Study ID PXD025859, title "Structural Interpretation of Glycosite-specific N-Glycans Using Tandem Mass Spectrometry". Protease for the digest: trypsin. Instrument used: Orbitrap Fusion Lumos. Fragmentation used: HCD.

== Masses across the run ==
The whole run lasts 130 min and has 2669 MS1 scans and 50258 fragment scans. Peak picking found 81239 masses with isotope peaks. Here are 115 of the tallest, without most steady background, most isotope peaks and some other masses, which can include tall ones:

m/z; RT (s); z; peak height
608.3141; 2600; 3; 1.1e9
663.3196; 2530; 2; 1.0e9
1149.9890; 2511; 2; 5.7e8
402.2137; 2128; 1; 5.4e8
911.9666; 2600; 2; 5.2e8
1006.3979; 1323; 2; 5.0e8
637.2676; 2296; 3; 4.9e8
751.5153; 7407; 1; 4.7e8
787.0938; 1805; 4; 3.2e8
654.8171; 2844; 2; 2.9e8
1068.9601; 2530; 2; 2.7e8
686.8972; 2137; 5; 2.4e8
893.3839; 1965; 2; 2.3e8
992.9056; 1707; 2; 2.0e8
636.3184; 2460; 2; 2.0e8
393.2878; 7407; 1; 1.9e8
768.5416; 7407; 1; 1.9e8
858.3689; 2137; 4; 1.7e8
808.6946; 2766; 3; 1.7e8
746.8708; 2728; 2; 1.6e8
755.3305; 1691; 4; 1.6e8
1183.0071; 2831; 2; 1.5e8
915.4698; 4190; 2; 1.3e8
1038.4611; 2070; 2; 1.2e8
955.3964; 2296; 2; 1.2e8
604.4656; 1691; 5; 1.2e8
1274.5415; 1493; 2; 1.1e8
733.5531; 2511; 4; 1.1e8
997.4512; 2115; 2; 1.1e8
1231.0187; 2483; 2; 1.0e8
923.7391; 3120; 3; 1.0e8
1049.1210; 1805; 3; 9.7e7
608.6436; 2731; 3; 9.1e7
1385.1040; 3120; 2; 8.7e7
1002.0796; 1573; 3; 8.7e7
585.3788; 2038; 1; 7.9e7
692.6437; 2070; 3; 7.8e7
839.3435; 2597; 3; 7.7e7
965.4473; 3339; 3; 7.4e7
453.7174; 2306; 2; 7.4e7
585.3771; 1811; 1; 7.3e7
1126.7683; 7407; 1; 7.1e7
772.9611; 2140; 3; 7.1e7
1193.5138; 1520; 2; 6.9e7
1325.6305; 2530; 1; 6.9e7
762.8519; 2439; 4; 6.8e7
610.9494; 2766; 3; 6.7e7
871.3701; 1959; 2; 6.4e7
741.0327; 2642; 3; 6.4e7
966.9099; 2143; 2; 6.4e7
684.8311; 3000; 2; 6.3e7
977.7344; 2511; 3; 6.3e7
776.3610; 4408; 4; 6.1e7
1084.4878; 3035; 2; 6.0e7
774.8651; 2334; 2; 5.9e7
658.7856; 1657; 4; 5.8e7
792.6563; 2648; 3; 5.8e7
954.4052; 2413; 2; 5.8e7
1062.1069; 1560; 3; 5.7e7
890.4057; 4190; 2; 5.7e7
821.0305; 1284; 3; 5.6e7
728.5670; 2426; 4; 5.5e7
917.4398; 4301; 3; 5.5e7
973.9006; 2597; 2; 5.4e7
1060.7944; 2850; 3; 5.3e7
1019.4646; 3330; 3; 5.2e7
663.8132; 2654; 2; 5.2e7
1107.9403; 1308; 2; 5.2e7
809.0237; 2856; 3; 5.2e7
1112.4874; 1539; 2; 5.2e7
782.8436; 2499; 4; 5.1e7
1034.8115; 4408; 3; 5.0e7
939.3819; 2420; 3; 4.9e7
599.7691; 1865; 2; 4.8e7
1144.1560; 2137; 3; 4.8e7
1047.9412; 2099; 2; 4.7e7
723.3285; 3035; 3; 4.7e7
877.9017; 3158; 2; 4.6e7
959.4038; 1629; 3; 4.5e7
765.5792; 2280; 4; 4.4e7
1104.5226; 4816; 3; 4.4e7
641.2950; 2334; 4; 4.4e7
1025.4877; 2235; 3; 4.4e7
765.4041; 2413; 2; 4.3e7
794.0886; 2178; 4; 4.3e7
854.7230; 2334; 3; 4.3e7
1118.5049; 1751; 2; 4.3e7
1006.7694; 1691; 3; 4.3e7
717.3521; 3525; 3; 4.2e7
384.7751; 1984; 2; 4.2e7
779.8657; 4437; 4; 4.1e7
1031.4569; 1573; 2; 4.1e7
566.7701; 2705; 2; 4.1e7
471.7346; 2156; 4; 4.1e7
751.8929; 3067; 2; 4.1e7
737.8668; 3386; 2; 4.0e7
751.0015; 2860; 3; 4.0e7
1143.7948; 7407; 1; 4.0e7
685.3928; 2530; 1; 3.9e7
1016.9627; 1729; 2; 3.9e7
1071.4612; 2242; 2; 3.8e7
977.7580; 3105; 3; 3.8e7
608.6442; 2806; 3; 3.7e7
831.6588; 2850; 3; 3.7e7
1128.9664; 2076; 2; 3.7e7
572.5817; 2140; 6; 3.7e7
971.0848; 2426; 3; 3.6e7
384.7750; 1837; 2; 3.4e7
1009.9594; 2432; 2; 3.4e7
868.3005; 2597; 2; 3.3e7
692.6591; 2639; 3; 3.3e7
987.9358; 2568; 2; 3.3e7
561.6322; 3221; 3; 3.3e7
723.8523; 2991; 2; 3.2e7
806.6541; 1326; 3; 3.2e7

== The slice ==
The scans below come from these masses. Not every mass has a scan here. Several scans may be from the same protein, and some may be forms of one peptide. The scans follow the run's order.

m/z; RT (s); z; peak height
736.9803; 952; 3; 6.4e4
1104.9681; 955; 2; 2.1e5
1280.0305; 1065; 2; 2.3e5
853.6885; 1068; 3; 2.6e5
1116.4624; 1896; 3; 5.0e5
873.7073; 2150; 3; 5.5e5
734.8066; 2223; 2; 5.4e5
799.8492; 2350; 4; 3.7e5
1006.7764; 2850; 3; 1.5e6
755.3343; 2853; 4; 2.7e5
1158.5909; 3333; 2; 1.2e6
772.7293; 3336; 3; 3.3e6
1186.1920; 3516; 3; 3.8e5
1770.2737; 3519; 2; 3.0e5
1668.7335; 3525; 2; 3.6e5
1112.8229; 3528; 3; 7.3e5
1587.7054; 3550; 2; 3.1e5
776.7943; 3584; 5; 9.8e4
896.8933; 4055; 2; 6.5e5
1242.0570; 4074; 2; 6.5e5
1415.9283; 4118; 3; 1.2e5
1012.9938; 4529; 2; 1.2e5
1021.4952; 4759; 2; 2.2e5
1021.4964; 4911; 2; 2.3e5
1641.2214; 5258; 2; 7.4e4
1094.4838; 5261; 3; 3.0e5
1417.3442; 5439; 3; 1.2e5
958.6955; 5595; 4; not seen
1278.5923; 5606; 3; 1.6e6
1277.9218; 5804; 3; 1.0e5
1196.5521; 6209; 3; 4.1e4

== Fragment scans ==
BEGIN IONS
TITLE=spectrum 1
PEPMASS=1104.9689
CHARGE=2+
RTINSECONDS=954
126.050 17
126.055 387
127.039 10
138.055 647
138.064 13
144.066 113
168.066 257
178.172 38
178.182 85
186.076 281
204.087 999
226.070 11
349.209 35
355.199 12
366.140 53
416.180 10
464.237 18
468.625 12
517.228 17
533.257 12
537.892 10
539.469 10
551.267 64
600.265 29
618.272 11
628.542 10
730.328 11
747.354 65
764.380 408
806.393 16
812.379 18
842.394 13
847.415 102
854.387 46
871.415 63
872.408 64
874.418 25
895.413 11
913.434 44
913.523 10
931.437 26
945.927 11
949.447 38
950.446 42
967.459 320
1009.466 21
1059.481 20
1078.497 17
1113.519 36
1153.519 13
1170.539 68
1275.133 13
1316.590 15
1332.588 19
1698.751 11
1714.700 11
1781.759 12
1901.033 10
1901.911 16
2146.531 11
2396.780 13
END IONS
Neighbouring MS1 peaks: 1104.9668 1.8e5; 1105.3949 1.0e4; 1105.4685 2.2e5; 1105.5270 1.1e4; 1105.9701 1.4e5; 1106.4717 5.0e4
Peptide: NVSDTTK plus an N-glycan near 1445 Da; its composition is open - 0.90
Protein: Tyrosine-protein phosphatase non-receptor type substrate 1 (Sirpa, P97797)
Peaks accounted for: 138.055 (ox HexNAc fragment), 144.066 (ox HexNAc fragment), 168.066 (ox HexNAc-2H2O), 186.076 (ox HexNAc-H2O), 204.087 (ox HexNAc), 349.209 (y3), 366.140 (ox HexHexNAc), 416.180 (b4), 464.237 (y4), 517.228 (b5), 533.257 (y5-H2O), 551.267 (y5), 600.265 (b6-H2O), 618.272 (b6), 764.380 (Y0), 967.459 (Y1), 1113.519 (Y1+Fuc), 1170.539 (Y2), 1316.590 (Y2+Fuc), 1332.588 (Y3)

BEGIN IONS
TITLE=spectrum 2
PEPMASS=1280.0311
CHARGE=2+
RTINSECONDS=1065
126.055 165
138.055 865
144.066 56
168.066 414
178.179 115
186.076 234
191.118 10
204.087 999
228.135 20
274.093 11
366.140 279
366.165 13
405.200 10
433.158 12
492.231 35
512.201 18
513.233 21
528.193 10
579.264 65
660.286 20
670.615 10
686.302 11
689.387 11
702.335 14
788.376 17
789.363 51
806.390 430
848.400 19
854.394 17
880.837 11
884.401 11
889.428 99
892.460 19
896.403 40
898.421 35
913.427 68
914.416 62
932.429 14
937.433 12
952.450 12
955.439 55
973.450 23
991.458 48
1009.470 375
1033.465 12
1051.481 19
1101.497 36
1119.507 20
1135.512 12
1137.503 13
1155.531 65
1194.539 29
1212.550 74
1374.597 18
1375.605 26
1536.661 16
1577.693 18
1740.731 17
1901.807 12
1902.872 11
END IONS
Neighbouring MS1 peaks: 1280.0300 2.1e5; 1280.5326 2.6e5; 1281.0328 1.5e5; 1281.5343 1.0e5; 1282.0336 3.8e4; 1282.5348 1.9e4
Peptide: NISSEEK carrying about 1753 Da of N-glycan of unsettled composition - 0.90
Protein: Neural cell adhesion molecule 1 (Ncam1, P13595)
Peaks accounted for: 138.055 (ox HexNAc fragment), 144.066 (ox HexNAc fragment), 168.066 (ox HexNAc-2H2O), 186.076 (ox HexNAc-H2O), 204.087 (ox HexNAc), 228.135 (b2), 366.140 (ox HexHexNAc), 405.200 (y3), 433.158 (int. SSEE), 492.231 (y4), 512.201 (ox HexHexNAcFuc), 513.233 (b5-H2O), 528.193 (ox Hex2HexNAc), 579.264 (y5), 660.286 (b6), 806.390 (Y0), 1009.470 (Y1), 1155.531 (Y1+Fuc), 1212.550 (Y2), 1374.597 (Y3), 1375.605 (Y3 M+1), 1536.661 (Y4)

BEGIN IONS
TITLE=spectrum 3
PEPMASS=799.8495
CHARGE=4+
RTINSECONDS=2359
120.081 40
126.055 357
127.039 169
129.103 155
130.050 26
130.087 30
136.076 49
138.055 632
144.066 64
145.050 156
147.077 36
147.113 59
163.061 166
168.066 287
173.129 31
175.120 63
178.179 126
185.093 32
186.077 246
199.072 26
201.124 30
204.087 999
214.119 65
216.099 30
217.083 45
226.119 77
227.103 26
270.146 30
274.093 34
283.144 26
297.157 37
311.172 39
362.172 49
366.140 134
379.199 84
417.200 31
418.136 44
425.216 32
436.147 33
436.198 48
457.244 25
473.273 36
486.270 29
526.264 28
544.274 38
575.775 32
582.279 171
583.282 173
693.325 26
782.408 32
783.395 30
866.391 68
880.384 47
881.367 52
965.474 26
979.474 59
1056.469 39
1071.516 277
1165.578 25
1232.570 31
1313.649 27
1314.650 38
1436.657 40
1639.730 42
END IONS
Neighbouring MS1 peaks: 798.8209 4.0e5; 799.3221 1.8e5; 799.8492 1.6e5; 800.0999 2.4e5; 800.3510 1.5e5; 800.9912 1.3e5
Peptide: no reliable match

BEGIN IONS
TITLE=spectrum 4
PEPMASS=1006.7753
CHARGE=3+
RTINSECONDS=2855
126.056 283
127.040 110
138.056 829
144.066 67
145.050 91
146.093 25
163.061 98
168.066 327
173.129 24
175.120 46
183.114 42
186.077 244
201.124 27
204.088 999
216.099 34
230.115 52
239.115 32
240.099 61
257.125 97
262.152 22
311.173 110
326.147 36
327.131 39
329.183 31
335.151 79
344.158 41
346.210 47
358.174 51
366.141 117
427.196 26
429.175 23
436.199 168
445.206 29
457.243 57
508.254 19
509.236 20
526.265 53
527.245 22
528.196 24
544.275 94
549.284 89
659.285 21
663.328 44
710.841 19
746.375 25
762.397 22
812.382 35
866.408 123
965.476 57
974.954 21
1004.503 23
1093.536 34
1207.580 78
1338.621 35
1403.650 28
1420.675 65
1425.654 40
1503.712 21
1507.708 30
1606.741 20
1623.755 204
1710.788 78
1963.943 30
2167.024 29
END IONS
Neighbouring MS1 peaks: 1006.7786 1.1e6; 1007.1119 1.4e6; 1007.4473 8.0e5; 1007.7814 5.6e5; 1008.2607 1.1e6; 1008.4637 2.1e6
Peptide: VTQQSPTSMNQVN[+1054.3700]LTC[+57.0215]R - 0.90
Protein: Tyrosine-protein phosphatase non-receptor type substrate 1 (Sirpa, P97797)
Peaks accounted for: 138.056 (ox HexNAc fragment), 144.066 (ox HexNAc fragment), 168.066 (ox HexNAc-2H2O), 173.129 (a2), 175.120 (y1), 183.114 (b2-H2O), 186.077 (ox HexNAc-H2O), 201.124 (b2), 204.088 (ox HexNAc), 216.099 (int. QS), 230.115 (int. TQ), 257.125 (int. QQ), 311.173 (b3-H2O), 326.147 (int. QQS-H2O), 329.183 (b3), 335.151 (y2), 344.158 (int. QQS), 358.174 (int. TQQ), 366.141 (ox HexHexNAc), 436.199 (y3), 445.206 (int. TQQS), 457.243 (b4), 526.265 (b5-H2O), 527.245 (b5-NH3), 528.196 (ox Hex2HexNAc), 544.275 (b5), 549.284 (y4), 659.285 (int. PTSMNQ), 663.328 (y5), 710.841 (y12++), 762.397 (y6), 812.382 (b8-NH3), 1004.503 (y8), 1403.650 (y12-NH3), 1420.675 (y12), 1507.708 (y13), 1963.943 (Y0), 2167.024 (Y1)

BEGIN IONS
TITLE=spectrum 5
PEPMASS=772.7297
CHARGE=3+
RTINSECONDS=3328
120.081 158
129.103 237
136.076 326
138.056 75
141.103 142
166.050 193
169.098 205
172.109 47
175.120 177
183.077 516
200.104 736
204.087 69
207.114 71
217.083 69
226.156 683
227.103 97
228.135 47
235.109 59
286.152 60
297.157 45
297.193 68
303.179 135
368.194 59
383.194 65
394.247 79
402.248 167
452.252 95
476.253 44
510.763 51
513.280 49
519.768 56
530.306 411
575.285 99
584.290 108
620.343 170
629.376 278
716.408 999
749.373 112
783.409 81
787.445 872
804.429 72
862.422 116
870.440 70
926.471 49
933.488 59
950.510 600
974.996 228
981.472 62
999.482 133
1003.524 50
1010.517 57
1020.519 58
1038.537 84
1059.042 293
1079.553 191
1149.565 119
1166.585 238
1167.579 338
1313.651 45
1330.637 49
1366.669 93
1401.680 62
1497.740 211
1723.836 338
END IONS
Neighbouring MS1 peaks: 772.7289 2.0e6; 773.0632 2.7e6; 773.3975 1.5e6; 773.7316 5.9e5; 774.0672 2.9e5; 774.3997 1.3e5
Peptide: AQPAPKPEPSFSEYASVQVQR - 0.99
Protein: Tyrosine-protein phosphatase non-receptor type substrate 1 (Sirpa, P97797)
Peaks accounted for: 120.081 (imm. F), 136.076 (imm. Y), 141.103 (int. PA-CO), 169.098 (int. PA), 172.109 (a2), 175.120 (y1), 183.077 (b2-NH3), 200.104 (b2), 207.114 (int. SF-CO), 217.083 (int. SE), 226.156 (int. PK), 227.103 (int. PE), 228.135 (int. VQ), 235.109 (int. SF), 286.152 (y2-NH3), 297.157 (b3), 297.193 (int. APK), 303.179 (y2), 368.194 (b4), 394.247 (int. PAPK), 402.248 (y3), 452.252 (int. PKPE), 513.280 (y4-NH3), 530.306 (y4), 575.285 (y10-NH3++), 620.343 (int. PAPKPE), 629.376 (y5), 716.408 (y6), 749.373 (y13++), 787.445 (y7), 862.422 (y15++), 926.471 (y16++), 933.488 (y8-NH3), 950.510 (y8), 974.996 (y17++), 1003.524 (b10), 1010.517 (y18++), 1059.042 (y19++), 1079.553 (y9), 1149.565 (y10-NH3), 1166.585 (y10), 1167.579 (y10 M+1), 1313.651 (y11), 1366.669 (b13), 1497.740 (y13), 1723.836 (y15)

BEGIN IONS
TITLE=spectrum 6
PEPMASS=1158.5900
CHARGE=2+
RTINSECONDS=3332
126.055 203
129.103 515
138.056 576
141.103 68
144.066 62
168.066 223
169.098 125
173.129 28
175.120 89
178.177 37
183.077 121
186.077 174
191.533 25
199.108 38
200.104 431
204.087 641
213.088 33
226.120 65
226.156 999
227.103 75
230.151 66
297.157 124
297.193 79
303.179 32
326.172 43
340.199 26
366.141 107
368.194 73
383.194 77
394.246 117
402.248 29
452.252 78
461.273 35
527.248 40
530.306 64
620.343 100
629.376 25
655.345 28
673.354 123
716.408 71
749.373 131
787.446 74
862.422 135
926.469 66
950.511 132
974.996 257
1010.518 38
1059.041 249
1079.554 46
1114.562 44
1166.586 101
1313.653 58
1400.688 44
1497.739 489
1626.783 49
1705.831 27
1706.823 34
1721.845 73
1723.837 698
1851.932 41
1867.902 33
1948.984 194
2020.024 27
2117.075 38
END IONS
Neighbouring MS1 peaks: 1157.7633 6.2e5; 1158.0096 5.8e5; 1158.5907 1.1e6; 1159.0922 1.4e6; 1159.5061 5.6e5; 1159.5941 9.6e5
The same neutral mass as scan 5, in a different charge state and at about the same time. Shared peaks include scan 5's y13, y13++, y15, y15++, y16++, y17++, y18++ and y19++.
Peptide: AQPAPKPEPSFSEYASVQVQR - 0.99
Protein: Tyrosine-protein phosphatase non-receptor type substrate 1 (Sirpa, P97797)
Peaks accounted for: 141.103 (int. PA-CO), 169.098 (int. PA), 175.120 (y1), 183.077 (b2-NH3), 199.108 (int. PE-CO), 200.104 (b2), 226.120 (int. QP), 226.156 (int. PK), 227.103 (int. PE), 297.157 (b3), 297.193 (int. APK), 303.179 (y2), 340.199 (a4), 368.194 (b4), 394.246 (int. PAPK), 402.248 (y3), 452.252 (int. PKPE), 530.306 (y4), 620.343 (int. PAPKPE), 629.376 (y5), 716.408 (y6), 749.373 (y13++), 787.446 (y7), 862.422 (y15++), 926.469 (y16++), 950.511 (y8), 974.996 (y17++), 1010.518 (y18++), 1059.041 (y19++), 1079.554 (y9), 1114.562 (y20-NH3++), 1166.586 (y10), 1313.653 (y11), 1400.688 (y12), 1497.739 (y13), 1626.783 (y14), 1705.831 (y15-H2O), 1706.823 (y15-NH3), 1723.837 (y15), 1851.932 (y16), 1948.984 (y17), 2020.024 (y18), 2117.075 (y19)

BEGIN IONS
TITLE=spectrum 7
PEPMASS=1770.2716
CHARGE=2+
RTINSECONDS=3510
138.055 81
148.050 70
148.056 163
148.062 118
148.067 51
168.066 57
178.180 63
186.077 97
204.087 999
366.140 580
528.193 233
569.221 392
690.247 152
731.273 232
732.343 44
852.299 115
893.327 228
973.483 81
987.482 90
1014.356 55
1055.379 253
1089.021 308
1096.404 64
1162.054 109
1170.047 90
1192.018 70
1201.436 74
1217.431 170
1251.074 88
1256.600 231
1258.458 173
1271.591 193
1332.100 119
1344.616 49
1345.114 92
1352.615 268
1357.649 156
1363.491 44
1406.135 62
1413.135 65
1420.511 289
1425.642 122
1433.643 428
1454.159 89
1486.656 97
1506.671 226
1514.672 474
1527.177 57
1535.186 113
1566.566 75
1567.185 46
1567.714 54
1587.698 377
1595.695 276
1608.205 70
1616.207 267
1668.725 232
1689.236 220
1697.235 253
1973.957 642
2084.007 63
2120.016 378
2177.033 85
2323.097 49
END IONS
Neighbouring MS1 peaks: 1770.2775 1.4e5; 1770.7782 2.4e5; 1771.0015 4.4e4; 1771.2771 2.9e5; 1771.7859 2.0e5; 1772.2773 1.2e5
Peptide: ISN[+1768.6395]VTPADAGIYYC[+57.0215]VK - 0.90
Protein: Tyrosine-protein phosphatase non-receptor type substrate 1 (Sirpa, P97797)
Peaks accounted for: 138.055 (ox HexNAc fragment), 168.066 (ox HexNAc-2H2O), 186.077 (ox HexNAc-H2O), 204.087 (ox HexNAc), 366.140 (ox HexHexNAc), 528.193 (ox Hex2HexNAc), 732.343 (y5), 973.483 (y8), 987.482 (Y1++), 1089.021 (Y2++), 1162.054 (Y2+Fuc++), 1170.047 (Y3++), 1251.074 (Y4++), 1256.600 (y11), 1332.100 (Y5++), 1357.649 (y12), 1973.957 (Y1), 2120.016 (Y1+Fuc), 2177.033 (Y2), 2323.097 (Y2+Fuc)

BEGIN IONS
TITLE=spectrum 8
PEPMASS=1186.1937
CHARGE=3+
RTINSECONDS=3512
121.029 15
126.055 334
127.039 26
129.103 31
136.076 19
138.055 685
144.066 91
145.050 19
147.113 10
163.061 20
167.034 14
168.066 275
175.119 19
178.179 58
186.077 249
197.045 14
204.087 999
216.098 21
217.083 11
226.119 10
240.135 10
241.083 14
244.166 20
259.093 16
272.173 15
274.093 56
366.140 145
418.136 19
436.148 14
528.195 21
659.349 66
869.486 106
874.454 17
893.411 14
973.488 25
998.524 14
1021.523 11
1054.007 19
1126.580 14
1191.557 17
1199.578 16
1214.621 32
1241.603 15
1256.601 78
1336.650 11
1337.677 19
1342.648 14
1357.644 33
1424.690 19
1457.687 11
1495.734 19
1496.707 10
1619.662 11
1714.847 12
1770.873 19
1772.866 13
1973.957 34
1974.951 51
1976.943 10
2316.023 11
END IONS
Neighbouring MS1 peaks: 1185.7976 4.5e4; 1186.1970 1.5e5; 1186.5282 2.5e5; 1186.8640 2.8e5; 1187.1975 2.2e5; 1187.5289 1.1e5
Peptide: ISNVTPADAGIYYC[+57.0215]VK, glycosylated (about 1785 Da of glycan, composition uncertain), taking the precursor as the M+1 isotope peak - 0.90
Protein: Tyrosine-protein phosphatase non-receptor type substrate 1 (Sirpa, P97797)
Peaks accounted for: 129.103 (y1-H2O), 136.076 (imm. Y), 138.055 (ox HexNAc fragment), 144.066 (ox HexNAc fragment), 147.113 (y1), 168.066 (ox HexNAc-2H2O), 186.077 (ox HexNAc-H2O), 204.087 (ox HexNAc), 366.140 (ox HexHexNAc), 528.195 (ox Hex2HexNAc), 973.488 (y8), 1021.523 (b11-H2O), 1256.601 (y11), 1357.644 (y12), 1770.873 (Y0), 1973.957 (Y1), 1974.951 (Y1 M+1)

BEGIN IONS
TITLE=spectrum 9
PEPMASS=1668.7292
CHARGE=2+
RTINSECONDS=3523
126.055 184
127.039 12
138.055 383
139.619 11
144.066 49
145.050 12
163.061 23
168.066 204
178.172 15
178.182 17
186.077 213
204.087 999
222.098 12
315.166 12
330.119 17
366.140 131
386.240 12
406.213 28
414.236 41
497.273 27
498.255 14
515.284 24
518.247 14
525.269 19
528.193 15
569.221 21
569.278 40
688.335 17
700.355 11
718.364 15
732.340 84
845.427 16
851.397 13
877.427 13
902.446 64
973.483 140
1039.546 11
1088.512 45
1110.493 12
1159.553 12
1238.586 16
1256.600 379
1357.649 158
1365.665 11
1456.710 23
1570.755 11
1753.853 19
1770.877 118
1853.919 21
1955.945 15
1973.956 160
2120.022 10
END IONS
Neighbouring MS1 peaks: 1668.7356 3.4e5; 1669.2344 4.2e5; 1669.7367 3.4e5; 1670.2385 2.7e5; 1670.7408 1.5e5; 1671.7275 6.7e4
Peptide: ISN[+1565.5601]VTPADAGIYYC[+57.0215]VK - 0.90
Protein: Tyrosine-protein phosphatase non-receptor type substrate 1 (Sirpa, P97797)
Peaks accounted for: 138.055 (ox HexNAc fragment), 144.066 (ox HexNAc fragment), 168.066 (ox HexNAc-2H2O), 186.077 (ox HexNAc-H2O), 204.087 (ox HexNAc), 315.166 (b3), 366.140 (ox HexHexNAc), 386.240 (a4), 406.213 (y3), 414.236 (b4), 497.273 (b5-H2O), 498.255 (b5-NH3), 515.284 (b5), 525.269 (int. PADAGI), 528.193 (ox Hex2HexNAc), 569.278 (y4), 732.340 (y5), 845.427 (y6), 902.446 (y7), 973.483 (y8), 1039.546 (b11), 1088.512 (y9), 1159.553 (y10), 1238.586 (y11-H2O), 1256.600 (y11), 1357.649 (y12), 1365.665 (b13), 1456.710 (y13), 1570.755 (y14), 1770.877 (Y0), 1973.956 (Y1), 2120.022 (Y1+Fuc)

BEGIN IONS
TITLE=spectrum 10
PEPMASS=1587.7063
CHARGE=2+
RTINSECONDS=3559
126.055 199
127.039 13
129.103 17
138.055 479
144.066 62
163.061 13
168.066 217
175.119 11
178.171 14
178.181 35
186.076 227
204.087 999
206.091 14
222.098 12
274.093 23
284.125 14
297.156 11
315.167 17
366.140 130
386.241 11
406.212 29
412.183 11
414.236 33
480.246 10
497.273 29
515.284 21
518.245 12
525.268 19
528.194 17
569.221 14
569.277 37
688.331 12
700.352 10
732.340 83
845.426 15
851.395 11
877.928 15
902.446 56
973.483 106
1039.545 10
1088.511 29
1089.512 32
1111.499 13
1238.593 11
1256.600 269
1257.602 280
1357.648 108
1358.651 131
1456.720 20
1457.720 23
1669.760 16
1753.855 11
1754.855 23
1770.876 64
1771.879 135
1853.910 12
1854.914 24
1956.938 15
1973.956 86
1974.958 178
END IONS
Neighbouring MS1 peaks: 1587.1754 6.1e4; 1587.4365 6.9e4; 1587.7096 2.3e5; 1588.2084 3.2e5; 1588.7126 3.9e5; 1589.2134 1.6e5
Peptide: ISNVTPADAGIYYC[+57.0215]VK with an N-glycan of about 1404 Da, composition not settled - 0.90
Protein: Tyrosine-protein phosphatase non-receptor type substrate 1 (Sirpa, P97797)
Peaks accounted for: 129.103 (y1-H2O), 138.055 (ox HexNAc fragment), 144.066 (ox HexNAc fragment), 168.066 (ox HexNAc-2H2O), 186.076 (ox HexNAc-H2O), 204.087 (ox HexNAc), 284.125 (int. PAD), 297.156 (b3-H2O), 315.167 (b3), 366.140 (ox HexHexNAc), 386.241 (a4), 406.212 (y3), 412.183 (int. PADAG), 414.236 (b4), 497.273 (b5-H2O), 515.284 (b5), 525.268 (int. PADAGI), 528.194 (ox Hex2HexNAc), 569.277 (y4), 732.340 (y5), 845.426 (y6), 902.446 (y7), 973.483 (y8), 1039.545 (b11), 1088.511 (y9), 1089.512 (y9 M+1), 1238.593 (y11-H2O), 1256.600 (y11), 1257.602 (y11 M+1), 1357.648 (y12), 1358.651 (y12 M+1), 1456.720 (y13), 1457.720 (y13 M+1), 1770.876 (Y0), 1771.879 (Y0 M+1), 1973.956 (Y1), 1974.958 (Y1 M+1)

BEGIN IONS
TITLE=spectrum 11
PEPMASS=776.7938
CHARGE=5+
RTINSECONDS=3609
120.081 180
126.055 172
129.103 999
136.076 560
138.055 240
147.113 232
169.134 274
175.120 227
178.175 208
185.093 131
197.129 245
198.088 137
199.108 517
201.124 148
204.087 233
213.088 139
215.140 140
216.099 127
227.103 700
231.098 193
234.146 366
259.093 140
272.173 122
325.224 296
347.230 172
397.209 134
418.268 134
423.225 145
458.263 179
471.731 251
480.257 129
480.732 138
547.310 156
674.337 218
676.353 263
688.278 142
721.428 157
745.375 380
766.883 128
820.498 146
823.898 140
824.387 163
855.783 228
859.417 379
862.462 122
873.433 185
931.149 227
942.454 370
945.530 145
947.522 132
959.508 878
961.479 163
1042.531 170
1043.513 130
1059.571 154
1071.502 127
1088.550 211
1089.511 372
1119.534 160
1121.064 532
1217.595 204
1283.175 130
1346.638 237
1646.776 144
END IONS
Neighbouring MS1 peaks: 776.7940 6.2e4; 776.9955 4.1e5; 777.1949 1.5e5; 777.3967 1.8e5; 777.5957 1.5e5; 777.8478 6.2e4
Peptide: KTEVSEANTEPEPVKPEGLVVNGKEEEPSVEEALSK picked at isotope +1 - 0.90
Peaks accounted for: 129.103 (y1-H2O), 147.113 (y1), 201.124 (y4-NH3++), 234.146 (y2), 325.224 (int. PVK), 347.230 (y3), 397.209 (int. PEGL), 418.268 (y4), 423.225 (int. PEPV), 458.263 (b4), 471.731 (b9-H2O++), 480.257 (y9++), 480.732 (b9++), 547.310 (y5), 674.337 (b6), 676.353 (y6), 745.375 (b7), 859.417 (b8), 862.462 (y8), 931.149 (b26+++), 942.454 (b9-H2O), 959.508 (y9), 1071.502 (b10-H2O), 1088.550 (y10), 1089.511 (b10), 1217.595 (y11), 1346.638 (y12)

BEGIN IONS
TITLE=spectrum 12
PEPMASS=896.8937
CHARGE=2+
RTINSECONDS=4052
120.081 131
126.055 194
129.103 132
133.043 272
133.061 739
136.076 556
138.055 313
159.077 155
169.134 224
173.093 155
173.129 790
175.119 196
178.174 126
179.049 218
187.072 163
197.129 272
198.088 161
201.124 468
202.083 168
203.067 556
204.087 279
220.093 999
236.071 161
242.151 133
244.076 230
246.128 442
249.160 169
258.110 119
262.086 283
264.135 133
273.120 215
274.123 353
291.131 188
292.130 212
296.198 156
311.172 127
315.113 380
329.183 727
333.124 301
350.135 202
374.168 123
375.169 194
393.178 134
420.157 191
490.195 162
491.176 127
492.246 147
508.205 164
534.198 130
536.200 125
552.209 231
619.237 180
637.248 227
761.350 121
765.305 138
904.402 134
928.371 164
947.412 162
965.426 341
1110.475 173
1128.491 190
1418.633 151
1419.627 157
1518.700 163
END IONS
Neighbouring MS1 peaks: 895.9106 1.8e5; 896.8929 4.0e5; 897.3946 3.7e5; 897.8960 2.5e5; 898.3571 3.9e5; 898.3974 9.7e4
Peptide: SIQYTDAGEYIC[+57.0215]TASN - 0.99
Protein: Neural cell adhesion molecule 1 (Ncam1, P13595)
Peaks accounted for: 133.043 (imm. C(cam)), 133.061 (y1), 136.076 (imm. Y), 159.077 (int. AS), 173.093 (int. TA), 173.129 (a2), 187.072 (int. DA), 201.124 (b2), 202.083 (y2-H2O), 203.067 (y2-NH3), 220.093 (y2), 242.151 (int. IQ), 244.076 (int. C[+57.0215]T-H2O), 246.128 (int. IC[+57.0215]-CO), 258.110 (int. AGE), 262.086 (int. C[+57.0215]T), 264.135 (int. QY-CO), 273.120 (y3-H2O), 274.123 (int. IC[+57.0215]), 291.131 (y3), 292.130 (int. QY), 311.172 (b3-H2O), 315.113 (int. C[+57.0215]TA-H2O), 329.183 (b3), 333.124 (int. C[+57.0215]TA), 350.135 (int. GEY), 374.168 (y4-H2O), 375.169 (int. IC[+57.0215]T), 393.178 (int. QYT), 420.157 (int. C[+57.0215]TAS), 492.246 (b4), 508.205 (int. QYTD), 534.198 (y5-H2O), 552.209 (y5), 761.350 (b7-H2O), 947.412 (b9-H2O), 965.426 (b9), 1110.475 (b10-H2O), 1128.491 (b10)

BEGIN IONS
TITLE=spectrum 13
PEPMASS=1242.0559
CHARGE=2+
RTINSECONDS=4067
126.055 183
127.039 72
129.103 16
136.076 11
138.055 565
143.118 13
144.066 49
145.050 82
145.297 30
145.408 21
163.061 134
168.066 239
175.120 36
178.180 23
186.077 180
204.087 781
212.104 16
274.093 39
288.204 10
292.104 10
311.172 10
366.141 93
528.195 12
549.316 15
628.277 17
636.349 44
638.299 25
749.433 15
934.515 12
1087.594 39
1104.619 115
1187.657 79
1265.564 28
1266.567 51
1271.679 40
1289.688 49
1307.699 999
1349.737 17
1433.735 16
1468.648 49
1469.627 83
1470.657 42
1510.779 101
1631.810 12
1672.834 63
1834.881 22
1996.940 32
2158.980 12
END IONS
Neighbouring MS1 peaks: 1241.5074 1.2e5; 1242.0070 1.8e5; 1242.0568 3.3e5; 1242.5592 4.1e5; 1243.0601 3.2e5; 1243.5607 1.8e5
Peptide: GIANLSNFIR plus an N-glycan near 1378 Da; its composition is open - 0.90
Protein: Tyrosine-protein phosphatase non-receptor type substrate 1 (Sirpa, P97797)
Peaks accounted for: 138.055 (ox HexNAc fragment), 143.118 (a2), 144.066 (ox HexNAc fragment), 168.066 (ox HexNAc-2H2O), 175.120 (y1), 186.077 (ox HexNAc-H2O), 204.087 (ox HexNAc), 288.204 (y2), 366.141 (ox HexHexNAc), 528.195 (ox Hex2HexNAc), 549.316 (y4), 636.349 (y5), 749.433 (y6), 934.515 (y8), 1104.619 (Y0), 1307.699 (Y1), 1510.779 (Y2), 1672.834 (Y3), 1834.881 (Y4), 1996.940 (Y5)

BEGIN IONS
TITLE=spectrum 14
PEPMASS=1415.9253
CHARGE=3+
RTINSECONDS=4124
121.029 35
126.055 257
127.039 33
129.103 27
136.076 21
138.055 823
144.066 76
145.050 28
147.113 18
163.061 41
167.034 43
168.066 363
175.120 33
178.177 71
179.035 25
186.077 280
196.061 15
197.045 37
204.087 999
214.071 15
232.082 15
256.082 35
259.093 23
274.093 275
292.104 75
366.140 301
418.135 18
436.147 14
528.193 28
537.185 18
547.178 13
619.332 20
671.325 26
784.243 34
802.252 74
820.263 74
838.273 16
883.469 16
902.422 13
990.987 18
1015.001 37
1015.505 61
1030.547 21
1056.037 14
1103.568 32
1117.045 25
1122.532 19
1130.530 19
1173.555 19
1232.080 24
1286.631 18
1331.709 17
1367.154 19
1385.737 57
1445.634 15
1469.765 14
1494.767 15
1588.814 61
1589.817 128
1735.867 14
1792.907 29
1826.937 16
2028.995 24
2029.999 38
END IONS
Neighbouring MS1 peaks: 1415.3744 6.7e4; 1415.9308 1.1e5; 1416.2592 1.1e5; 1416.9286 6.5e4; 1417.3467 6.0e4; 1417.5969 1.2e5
Peptide: NTDGTYNYTSLFLVNSSAHR, glycosylated (about 1986 Da of glycan, composition uncertain) - 0.90
Protein: Tyrosine-protein phosphatase non-receptor type substrate 1 (Sirpa, P97797)
Peaks accounted for: 136.076 (imm. Y), 138.055 (ox HexNAc fragment), 144.066 (ox HexNAc fragment), 168.066 (ox HexNAc-2H2O), 175.120 (y1), 186.077 (ox HexNAc-H2O), 204.087 (ox HexNAc), 274.093 (ox NeuAc-H2O), 292.104 (ox NeuAc), 366.140 (ox HexHexNAc), 528.193 (ox Hex2HexNAc), 671.325 (y6), 883.469 (y8), 1030.547 (y9), 1130.530 (Y0++), 1232.080 (Y1++), 1331.709 (y12), 1494.767 (y13)

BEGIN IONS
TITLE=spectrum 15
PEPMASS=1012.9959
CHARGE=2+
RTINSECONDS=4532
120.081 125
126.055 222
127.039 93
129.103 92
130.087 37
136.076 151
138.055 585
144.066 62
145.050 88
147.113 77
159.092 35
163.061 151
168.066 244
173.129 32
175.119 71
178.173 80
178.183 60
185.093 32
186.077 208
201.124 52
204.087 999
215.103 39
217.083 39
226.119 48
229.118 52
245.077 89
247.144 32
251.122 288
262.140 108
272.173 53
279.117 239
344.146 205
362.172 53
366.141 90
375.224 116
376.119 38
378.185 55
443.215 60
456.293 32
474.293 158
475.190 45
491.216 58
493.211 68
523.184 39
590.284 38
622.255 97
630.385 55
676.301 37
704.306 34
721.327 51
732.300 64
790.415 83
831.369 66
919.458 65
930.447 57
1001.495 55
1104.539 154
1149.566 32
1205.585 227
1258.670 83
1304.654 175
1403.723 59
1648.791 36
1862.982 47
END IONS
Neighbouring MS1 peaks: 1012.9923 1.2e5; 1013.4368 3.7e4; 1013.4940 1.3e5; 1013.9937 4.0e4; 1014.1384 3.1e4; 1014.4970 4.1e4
Peptide: MFVDEVVTGQEC[+57.0215]GVVLDK - 0.99
Protein: Alanine--tRNA ligase, cytoplasmic (Aars1, Q8BGQ7)
Peaks accounted for: 120.081 (imm. F), 129.103 (y1-H2O), 130.087 (y1-NH3), 147.113 (y1), 251.122 (a2), 262.140 (y2), 279.117 (b2), 344.146 (int. VDE), 362.172 (int. FVD), 375.224 (y3), 378.185 (b3), 443.215 (int. VDEV), 474.293 (y4), 491.216 (int. FVDE), 493.211 (b4), 622.255 (b5), 630.385 (y6), 721.327 (b6), 790.415 (y7), 919.458 (y8), 1104.539 (y10), 1205.585 (y11), 1304.654 (y12), 1403.723 (y13)

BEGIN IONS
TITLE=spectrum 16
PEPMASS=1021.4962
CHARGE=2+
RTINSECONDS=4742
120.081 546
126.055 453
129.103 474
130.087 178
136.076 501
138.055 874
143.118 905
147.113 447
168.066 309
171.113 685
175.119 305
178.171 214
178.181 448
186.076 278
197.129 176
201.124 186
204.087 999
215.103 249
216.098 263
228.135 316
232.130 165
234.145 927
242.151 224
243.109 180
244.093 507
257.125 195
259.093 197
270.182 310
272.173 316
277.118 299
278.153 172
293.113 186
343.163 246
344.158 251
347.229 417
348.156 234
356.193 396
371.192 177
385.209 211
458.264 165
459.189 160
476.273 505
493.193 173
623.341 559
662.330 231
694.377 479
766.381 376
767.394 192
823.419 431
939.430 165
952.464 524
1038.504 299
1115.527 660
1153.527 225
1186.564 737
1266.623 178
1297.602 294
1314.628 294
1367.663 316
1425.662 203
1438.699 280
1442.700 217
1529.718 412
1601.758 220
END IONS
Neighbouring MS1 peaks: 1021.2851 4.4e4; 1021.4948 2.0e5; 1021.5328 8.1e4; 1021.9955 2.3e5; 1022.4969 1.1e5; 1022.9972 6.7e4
Peptide: GIVDQSQQAYQ[+0.9840]EAFEISK - 0.99
Protein: 14-3-3 protein zeta/delta (Ywhaz, P63101)
Peaks accounted for: 120.081 (imm. F), 129.103 (y1-H2O), 130.087 (y1-NH3), 136.076 (imm. Y), 143.118 (a2), 147.113 (y1), 171.113 (b2), 201.124 (int. IS), 215.103 (int. VD), 216.098 (int. QS), 234.145 (y2), 244.093 (int. DQ), 257.125 (int. QQ), 259.093 (int. Q[+0.9840]E), 270.182 (b3), 277.118 (int. FE), 293.113 (int. YQ[+0.9840]), 343.163 (int. VDQ), 344.158 (int. QSQ), 347.229 (y3), 348.156 (int. EAF), 385.209 (b4), 458.264 (y4-H2O), 476.273 (y4), 493.193 (int. AYQ[+0.9840]E), 623.341 (y5), 694.377 (y6), 823.419 (y7), 952.464 (y8), 1115.527 (y9), 1186.564 (y10), 1297.602 (y11-NH3), 1314.628 (y11), 1425.662 (y12-NH3), 1529.718 (y13)

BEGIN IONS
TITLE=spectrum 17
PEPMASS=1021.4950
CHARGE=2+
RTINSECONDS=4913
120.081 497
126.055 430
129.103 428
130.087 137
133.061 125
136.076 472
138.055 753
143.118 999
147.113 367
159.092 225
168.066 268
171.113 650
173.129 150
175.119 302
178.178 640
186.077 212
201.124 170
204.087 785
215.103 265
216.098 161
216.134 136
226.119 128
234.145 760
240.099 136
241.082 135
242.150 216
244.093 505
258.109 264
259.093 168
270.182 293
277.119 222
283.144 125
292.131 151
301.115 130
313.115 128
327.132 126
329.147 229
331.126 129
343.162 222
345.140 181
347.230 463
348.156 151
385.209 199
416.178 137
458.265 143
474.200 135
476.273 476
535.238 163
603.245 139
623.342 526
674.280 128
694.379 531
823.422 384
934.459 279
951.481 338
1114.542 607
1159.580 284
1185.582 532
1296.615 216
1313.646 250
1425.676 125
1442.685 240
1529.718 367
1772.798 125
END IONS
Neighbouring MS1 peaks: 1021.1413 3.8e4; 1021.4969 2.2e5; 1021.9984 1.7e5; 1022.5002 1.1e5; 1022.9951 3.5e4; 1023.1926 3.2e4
Same precursor as scan 16, but 3 min later. A modification may sit on another residue here, which would move the fragments between the two sites. The peaks in common include that scan's y1, y2, y3, y4, y5, y6, y7 and y13.
Peptide: GIVDQSQ[+0.9840]QAYQEAFEISK - 0.95
Protein: 14-3-3 protein zeta/delta (Ywhaz, P63101)
Peaks accounted for: 120.081 (imm. F), 129.103 (y1-H2O), 130.087 (y1-NH3), 136.076 (imm. Y), 143.118 (a2), 147.113 (y1), 171.113 (b2), 173.129 (int. IS-CO), 201.124 (int. IS), 215.103 (int. VD), 216.098 (int. QS), 216.134 (y2-H2O), 234.145 (y2), 244.093 (int. DQ), 258.109 (int. Q[+0.9840]Q), 270.182 (b3), 277.119 (int. FE), 292.131 (int. YQ), 313.115 (int. DQS-H2O), 327.132 (int. QSQ[+0.9840]-H2O), 329.147 (int. Q[+0.9840]QA), 331.126 (int. DQS), 343.162 (int. VDQ), 345.140 (int. QSQ[+0.9840]), 347.230 (y3), 348.156 (int. EAF), 385.209 (b4), 416.178 (int. SQ[+0.9840]QA), 458.265 (y4-H2O), 476.273 (y4), 623.342 (y5), 694.379 (y6), 823.422 (y7), 934.459 (y8-NH3), 951.481 (y8), 1114.542 (y9), 1185.582 (y10), 1296.615 (y11-NH3), 1313.646 (y11), 1442.685 (y12), 1529.718 (y13), 1772.798 (y15)

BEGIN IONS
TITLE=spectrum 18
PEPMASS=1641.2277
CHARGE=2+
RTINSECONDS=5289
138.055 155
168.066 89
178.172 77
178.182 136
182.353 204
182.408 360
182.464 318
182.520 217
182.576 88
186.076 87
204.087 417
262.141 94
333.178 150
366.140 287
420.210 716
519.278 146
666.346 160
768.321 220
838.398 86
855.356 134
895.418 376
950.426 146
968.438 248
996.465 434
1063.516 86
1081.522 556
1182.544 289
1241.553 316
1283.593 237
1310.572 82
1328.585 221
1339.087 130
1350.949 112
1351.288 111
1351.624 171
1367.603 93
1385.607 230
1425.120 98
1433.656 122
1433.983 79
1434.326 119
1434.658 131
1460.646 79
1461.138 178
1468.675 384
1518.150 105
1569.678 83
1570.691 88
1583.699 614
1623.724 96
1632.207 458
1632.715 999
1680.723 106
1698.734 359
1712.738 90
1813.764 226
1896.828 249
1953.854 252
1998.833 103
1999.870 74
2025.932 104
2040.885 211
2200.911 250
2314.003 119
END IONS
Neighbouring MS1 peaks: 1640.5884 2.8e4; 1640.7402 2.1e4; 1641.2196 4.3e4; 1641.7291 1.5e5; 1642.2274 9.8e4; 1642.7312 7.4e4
Peptide: VFDAGDYSLLC[+57.0215]SGPSEN[+0.9840]GQTWTGGDFVSADK - 0.99
Protein: WD repeat-containing protein 7 (Wdr7, Q920I9)
Peaks accounted for: 262.141 (y2), 333.178 (y3), 420.210 (y4), 519.278 (y5), 666.346 (y6), 768.321 (b7), 838.398 (y8), 855.356 (b8), 895.418 (y9), 950.426 (b9-H2O), 968.438 (b9), 996.465 (y10), 1063.516 (b10-H2O), 1081.522 (b10), 1182.544 (y11), 1241.553 (b11), 1283.593 (y12), 1310.572 (b12-H2O), 1328.585 (b12), 1339.087 (y25++), 1367.603 (b13-H2O), 1385.607 (b13), 1425.120 (y27++), 1460.646 (y28++), 1461.138 (y28++ M+1), 1468.675 (y14), 1518.150 (y29++), 1569.678 (b15), 1570.691 (b15 M+1), 1583.699 (y15), 1632.207 (parent-H2O++), 1632.715 (parent-NH3++), 1680.723 (b16-H2O), 1698.734 (b16), 1712.738 (y16), 1813.764 (b17), 1896.828 (y18), 1953.854 (y19), 1998.833 (b19), 2040.885 (y20), 2200.911 (y21), 2314.003 (y22)

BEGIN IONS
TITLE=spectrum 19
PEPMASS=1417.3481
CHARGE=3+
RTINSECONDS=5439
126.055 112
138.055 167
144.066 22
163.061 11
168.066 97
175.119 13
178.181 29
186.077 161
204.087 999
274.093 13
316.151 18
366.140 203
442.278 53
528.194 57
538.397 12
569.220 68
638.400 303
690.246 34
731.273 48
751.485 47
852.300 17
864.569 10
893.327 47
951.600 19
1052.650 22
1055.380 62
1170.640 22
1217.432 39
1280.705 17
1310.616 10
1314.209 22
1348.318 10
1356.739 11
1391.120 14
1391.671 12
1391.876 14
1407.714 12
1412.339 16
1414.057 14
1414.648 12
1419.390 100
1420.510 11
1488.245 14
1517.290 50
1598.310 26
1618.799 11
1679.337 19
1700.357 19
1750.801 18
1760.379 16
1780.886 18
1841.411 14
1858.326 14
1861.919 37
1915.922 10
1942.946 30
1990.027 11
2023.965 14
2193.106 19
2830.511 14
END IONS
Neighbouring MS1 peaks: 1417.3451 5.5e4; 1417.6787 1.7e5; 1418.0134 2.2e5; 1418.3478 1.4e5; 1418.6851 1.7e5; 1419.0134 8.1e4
Peptide: SVSVAAGDSTVLNC[+57.0215]TLTSLLPVGPIR plus an N-glycan near 1623 Da; its composition is open - 0.90
Protein: Tyrosine-protein phosphatase non-receptor type substrate 1 (Sirpa, P97797)
Peaks accounted for: 138.055 (ox HexNAc fragment), 144.066 (ox HexNAc fragment), 168.066 (ox HexNAc-2H2O), 175.119 (y1), 186.077 (ox HexNAc-H2O), 204.087 (ox HexNAc), 366.140 (ox HexHexNAc), 442.278 (y4), 528.194 (ox Hex2HexNAc), 638.400 (y6), 751.485 (y7), 864.569 (y8), 951.600 (y9), 1052.650 (y10), 1314.209 (Y0++), 1517.290 (Y2++), 1598.310 (Y3++), 1679.337 (Y4++), 1760.379 (Y5++), 1990.027 (b20), 2830.511 (Y1)

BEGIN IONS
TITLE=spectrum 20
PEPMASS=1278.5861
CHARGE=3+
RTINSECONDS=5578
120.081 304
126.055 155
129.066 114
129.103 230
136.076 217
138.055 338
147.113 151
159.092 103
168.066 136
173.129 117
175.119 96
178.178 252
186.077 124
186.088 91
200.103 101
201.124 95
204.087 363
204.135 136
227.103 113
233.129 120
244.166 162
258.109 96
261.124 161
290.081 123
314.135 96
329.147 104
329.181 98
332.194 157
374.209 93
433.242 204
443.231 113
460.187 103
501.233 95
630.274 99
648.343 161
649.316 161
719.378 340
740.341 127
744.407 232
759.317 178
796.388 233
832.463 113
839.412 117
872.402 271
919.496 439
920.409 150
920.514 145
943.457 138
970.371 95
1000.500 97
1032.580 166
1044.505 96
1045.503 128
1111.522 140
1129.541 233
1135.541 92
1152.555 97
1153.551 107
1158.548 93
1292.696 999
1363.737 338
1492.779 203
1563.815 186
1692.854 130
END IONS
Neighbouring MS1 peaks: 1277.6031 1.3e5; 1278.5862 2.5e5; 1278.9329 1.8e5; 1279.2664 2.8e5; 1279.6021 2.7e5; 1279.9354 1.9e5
Peptide: unknown

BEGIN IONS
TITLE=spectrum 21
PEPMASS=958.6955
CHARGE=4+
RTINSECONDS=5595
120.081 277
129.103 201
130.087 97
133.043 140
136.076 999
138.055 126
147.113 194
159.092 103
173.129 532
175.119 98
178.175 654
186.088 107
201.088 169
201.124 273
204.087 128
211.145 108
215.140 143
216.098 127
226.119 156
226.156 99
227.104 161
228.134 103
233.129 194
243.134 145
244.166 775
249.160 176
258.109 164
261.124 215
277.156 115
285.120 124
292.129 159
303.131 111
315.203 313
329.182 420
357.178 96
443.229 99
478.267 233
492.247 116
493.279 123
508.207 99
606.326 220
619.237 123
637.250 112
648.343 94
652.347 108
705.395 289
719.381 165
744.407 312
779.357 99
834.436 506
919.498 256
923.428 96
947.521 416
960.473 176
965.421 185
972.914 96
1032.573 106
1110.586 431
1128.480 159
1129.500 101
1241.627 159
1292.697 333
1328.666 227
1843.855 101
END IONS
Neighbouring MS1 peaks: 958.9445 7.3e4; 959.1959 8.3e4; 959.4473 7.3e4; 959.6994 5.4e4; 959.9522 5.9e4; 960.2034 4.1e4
Against scan 12, the neutral mass is about 2038.98 Da heavier. Recurring here: scan 12's b2, b3, b4, b9 and b10.
Peptide: SIQYTDAGEYIC[+57.0215]TASNTIGQDSQSMYLEVQYAPK - 0.99
Protein: a variant or close relative of Neural cell adhesion molecule 1 (Ncam1, P13595)
Peaks accounted for: 129.103 (y1-H2O), 130.087 (y1-NH3), 133.043 (imm. C(cam)), 136.076 (imm. Y), 147.113 (y1), 173.129 (a2), 186.088 (int. GQ), 201.124 (b2), 215.140 (int. TI), 216.098 (int. NT), 226.156 (y2-H2O), 228.134 (int. VQ), 243.134 (int. LE), 244.166 (y2), 249.160 (int. YI-CO), 258.109 (int. AGE), 277.156 (int. YI), 285.120 (int. SNT-H2O), 292.129 (int. QY), 303.131 (int. SNT), 315.203 (y3), 329.182 (b3), 357.178 (int. EVQ), 478.267 (y4), 492.247 (b4), 508.207 (int. QYTD), 606.326 (y5), 705.395 (y6), 779.357 (b7), 834.436 (y7), 947.521 (y8), 965.421 (b9), 1110.586 (y9), 1128.480 (b10), 1241.627 (y10), 1328.666 (y11), 1843.855 (y16)

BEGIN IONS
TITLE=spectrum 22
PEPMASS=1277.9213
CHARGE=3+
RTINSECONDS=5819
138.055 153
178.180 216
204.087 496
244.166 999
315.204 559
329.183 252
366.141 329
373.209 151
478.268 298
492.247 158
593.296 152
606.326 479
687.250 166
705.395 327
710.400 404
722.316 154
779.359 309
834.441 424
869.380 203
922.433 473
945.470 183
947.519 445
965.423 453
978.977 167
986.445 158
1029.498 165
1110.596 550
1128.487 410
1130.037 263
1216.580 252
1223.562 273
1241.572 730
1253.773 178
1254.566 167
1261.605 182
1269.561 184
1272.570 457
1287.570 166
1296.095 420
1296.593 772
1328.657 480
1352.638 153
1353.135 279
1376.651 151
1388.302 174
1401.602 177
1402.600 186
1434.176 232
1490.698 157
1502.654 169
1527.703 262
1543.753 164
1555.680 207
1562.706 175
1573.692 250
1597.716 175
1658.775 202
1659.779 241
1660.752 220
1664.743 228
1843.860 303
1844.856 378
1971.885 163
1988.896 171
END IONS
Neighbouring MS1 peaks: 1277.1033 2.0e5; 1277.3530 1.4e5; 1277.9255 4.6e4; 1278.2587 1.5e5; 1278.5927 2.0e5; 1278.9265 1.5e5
Same neutral mass as scan 21, in a different charge state, but 4 min later. The peaks in common include scan 21's y4, y5, y6, y7, y8, y9, y11 and y16.
Peptide: SIQYTDAGEYIC[+57.0215]TASNTIGQDSQSMYLEVQYAPK - 0.99
Protein: a variant or close relative of Neural cell adhesion molecule 1 (Ncam1, P13595)
Peaks accounted for: 244.166 (y2), 315.204 (y3), 329.183 (b3), 478.268 (y4), 492.247 (b4), 593.296 (b5), 606.326 (y5), 705.395 (y6), 779.359 (b7), 834.441 (y7), 922.433 (y16++), 947.519 (y8), 965.423 (b9), 978.977 (y17++), 1029.498 (y18++), 1110.596 (y9), 1128.487 (b10), 1130.037 (y20++), 1223.562 (b11-H2O), 1241.572 (b11), 1287.570 (y23-NH3++), 1296.095 (y23++), 1296.593 (y23++ M+1), 1328.657 (y11), 1352.638 (y24++), 1353.135 (y24++ M+1), 1401.602 (b12), 1402.600 (b12 M+1), 1434.176 (y25++), 1502.654 (b13), 1543.753 (y13), 1555.680 (b14-H2O), 1562.706 (y28++), 1573.692 (b14), 1658.775 (y14), 1659.779 (y14 M+1), 1843.860 (y16), 1844.856 (y16 M+1), 1971.885 (b18-NH3), 1988.896 (b18)

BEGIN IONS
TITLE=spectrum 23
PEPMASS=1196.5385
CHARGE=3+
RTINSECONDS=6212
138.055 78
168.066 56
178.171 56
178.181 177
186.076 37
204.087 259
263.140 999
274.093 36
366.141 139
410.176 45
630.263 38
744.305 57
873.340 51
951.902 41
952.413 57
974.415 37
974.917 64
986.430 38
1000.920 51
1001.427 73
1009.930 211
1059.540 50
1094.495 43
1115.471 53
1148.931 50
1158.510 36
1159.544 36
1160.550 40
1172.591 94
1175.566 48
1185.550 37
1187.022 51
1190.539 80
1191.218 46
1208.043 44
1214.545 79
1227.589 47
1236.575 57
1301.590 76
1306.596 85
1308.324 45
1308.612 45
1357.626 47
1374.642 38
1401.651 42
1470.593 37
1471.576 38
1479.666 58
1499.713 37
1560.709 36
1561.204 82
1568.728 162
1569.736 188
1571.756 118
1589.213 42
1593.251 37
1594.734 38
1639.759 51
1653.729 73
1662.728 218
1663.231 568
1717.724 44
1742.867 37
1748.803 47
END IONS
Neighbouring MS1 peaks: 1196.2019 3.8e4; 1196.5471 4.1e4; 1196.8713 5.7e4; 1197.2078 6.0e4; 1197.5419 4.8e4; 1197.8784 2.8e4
Peptide: not identified

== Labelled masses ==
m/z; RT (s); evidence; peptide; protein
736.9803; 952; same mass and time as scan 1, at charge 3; NVSDTTK with an N-glycan of about 1445 Da, composition not settled; Sirpa
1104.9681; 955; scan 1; NVSDTTK with an N-glycan of about 1445 Da, composition not settled; Sirpa
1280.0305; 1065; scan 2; NISSEEK carrying about 1753 Da of N-glycan of unsettled composition; Ncam1
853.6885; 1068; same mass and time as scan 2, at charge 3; NISSEEK, glycosylated (about 1753 Da of glycan, composition uncertain); Ncam1
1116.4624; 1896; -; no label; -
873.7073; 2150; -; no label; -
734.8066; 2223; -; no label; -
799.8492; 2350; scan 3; no label; -
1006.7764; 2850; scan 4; VTQQSPTSMNQVN[+1054.3700]LTC[+57.0215]R; Sirpa
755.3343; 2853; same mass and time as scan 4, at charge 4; VTQQSPTSMNQVN[+1054.3700]LTC[+57.0215]R; Sirpa
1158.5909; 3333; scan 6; AQPAPKPEPSFSEYASVQVQR; Sirpa
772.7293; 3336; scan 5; AQPAPKPEPSFSEYASVQVQR; Sirpa
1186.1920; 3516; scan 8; ISNVTPADAGIYYC[+57.0215]VK, glycosylated (about 1785 Da of glycan, composition uncertain), taking the precursor as the M+1 isotope peak; Sirpa
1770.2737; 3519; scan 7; ISN[+1768.6395]VTPADAGIYYC[+57.0215]VK; Sirpa
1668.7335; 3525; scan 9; ISN[+1565.5601]VTPADAGIYYC[+57.0215]VK; Sirpa
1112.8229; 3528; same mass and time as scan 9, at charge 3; ISN[+1565.5601]VTPADAGIYYC[+57.0215]VK; Sirpa
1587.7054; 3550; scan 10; ISNVTPADAGIYYC[+57.0215]VK carrying about 1404 Da of N-glycan of unsettled composition; Sirpa
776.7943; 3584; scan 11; KTEVSEANTEPEPVKPEGLVVNGKEEEPSVEEALSK picked at isotope +1; -
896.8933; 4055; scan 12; SIQYTDAGEYIC[+57.0215]TASN; Ncam1
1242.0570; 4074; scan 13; GIANLSNFIR, glycosylated (about 1378 Da of glycan, composition uncertain); Sirpa
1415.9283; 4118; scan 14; NTDGTYNYTSLFLVNSSAHR, glycosylated (about 1986 Da of glycan, composition uncertain); Sirpa
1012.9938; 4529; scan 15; MFVDEVVTGQEC[+57.0215]GVVLDK; Aars1
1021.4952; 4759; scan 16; GIVDQSQQAYQ[+0.9840]EAFEISK; Ywhaz
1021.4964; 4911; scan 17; GIVDQSQ[+0.9840]QAYQEAFEISK; Ywhaz
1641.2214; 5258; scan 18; VFDAGDYSLLC[+57.0215]SGPSEN[+0.9840]GQTWTGGDFVSADK; Wdr7
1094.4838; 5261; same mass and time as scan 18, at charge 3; VFDAGDYSLLC[+57.0215]SGPSEN[+0.9840]GQTWTGGDFVSADK; Wdr7
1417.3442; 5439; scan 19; SVSVAAGDSTVLNC[+57.0215]TLTSLLPVGPIR plus an N-glycan near 1623 Da; its composition is open; Sirpa
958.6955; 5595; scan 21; SIQYTDAGEYIC[+57.0215]TASNTIGQDSQSMYLEVQYAPK; a variant or close relative of Ncam1
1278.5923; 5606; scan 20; no label; -
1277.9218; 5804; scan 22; SIQYTDAGEYIC[+57.0215]TASNTIGQDSQSMYLEVQYAPK; a variant or close relative of Ncam1
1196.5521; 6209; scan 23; no label; -

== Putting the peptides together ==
- Scans 1, 4, 5, 6, 7, 8, 9, 10, 13, 14 and 19: 7 peptides of Tyrosine-protein phosphatase non-receptor type substrate 1 (Sirpa, P97797). These scans cover residues 42-67, 92-98, 108-123, 243-252, 259-275, 306-325 and 492-512 of its 513 residues.
- Scans 2, 12, 21 and 22: 3 peptides of Neural cell adhesion molecule 1 (Ncam1, P13595) or of its close relatives.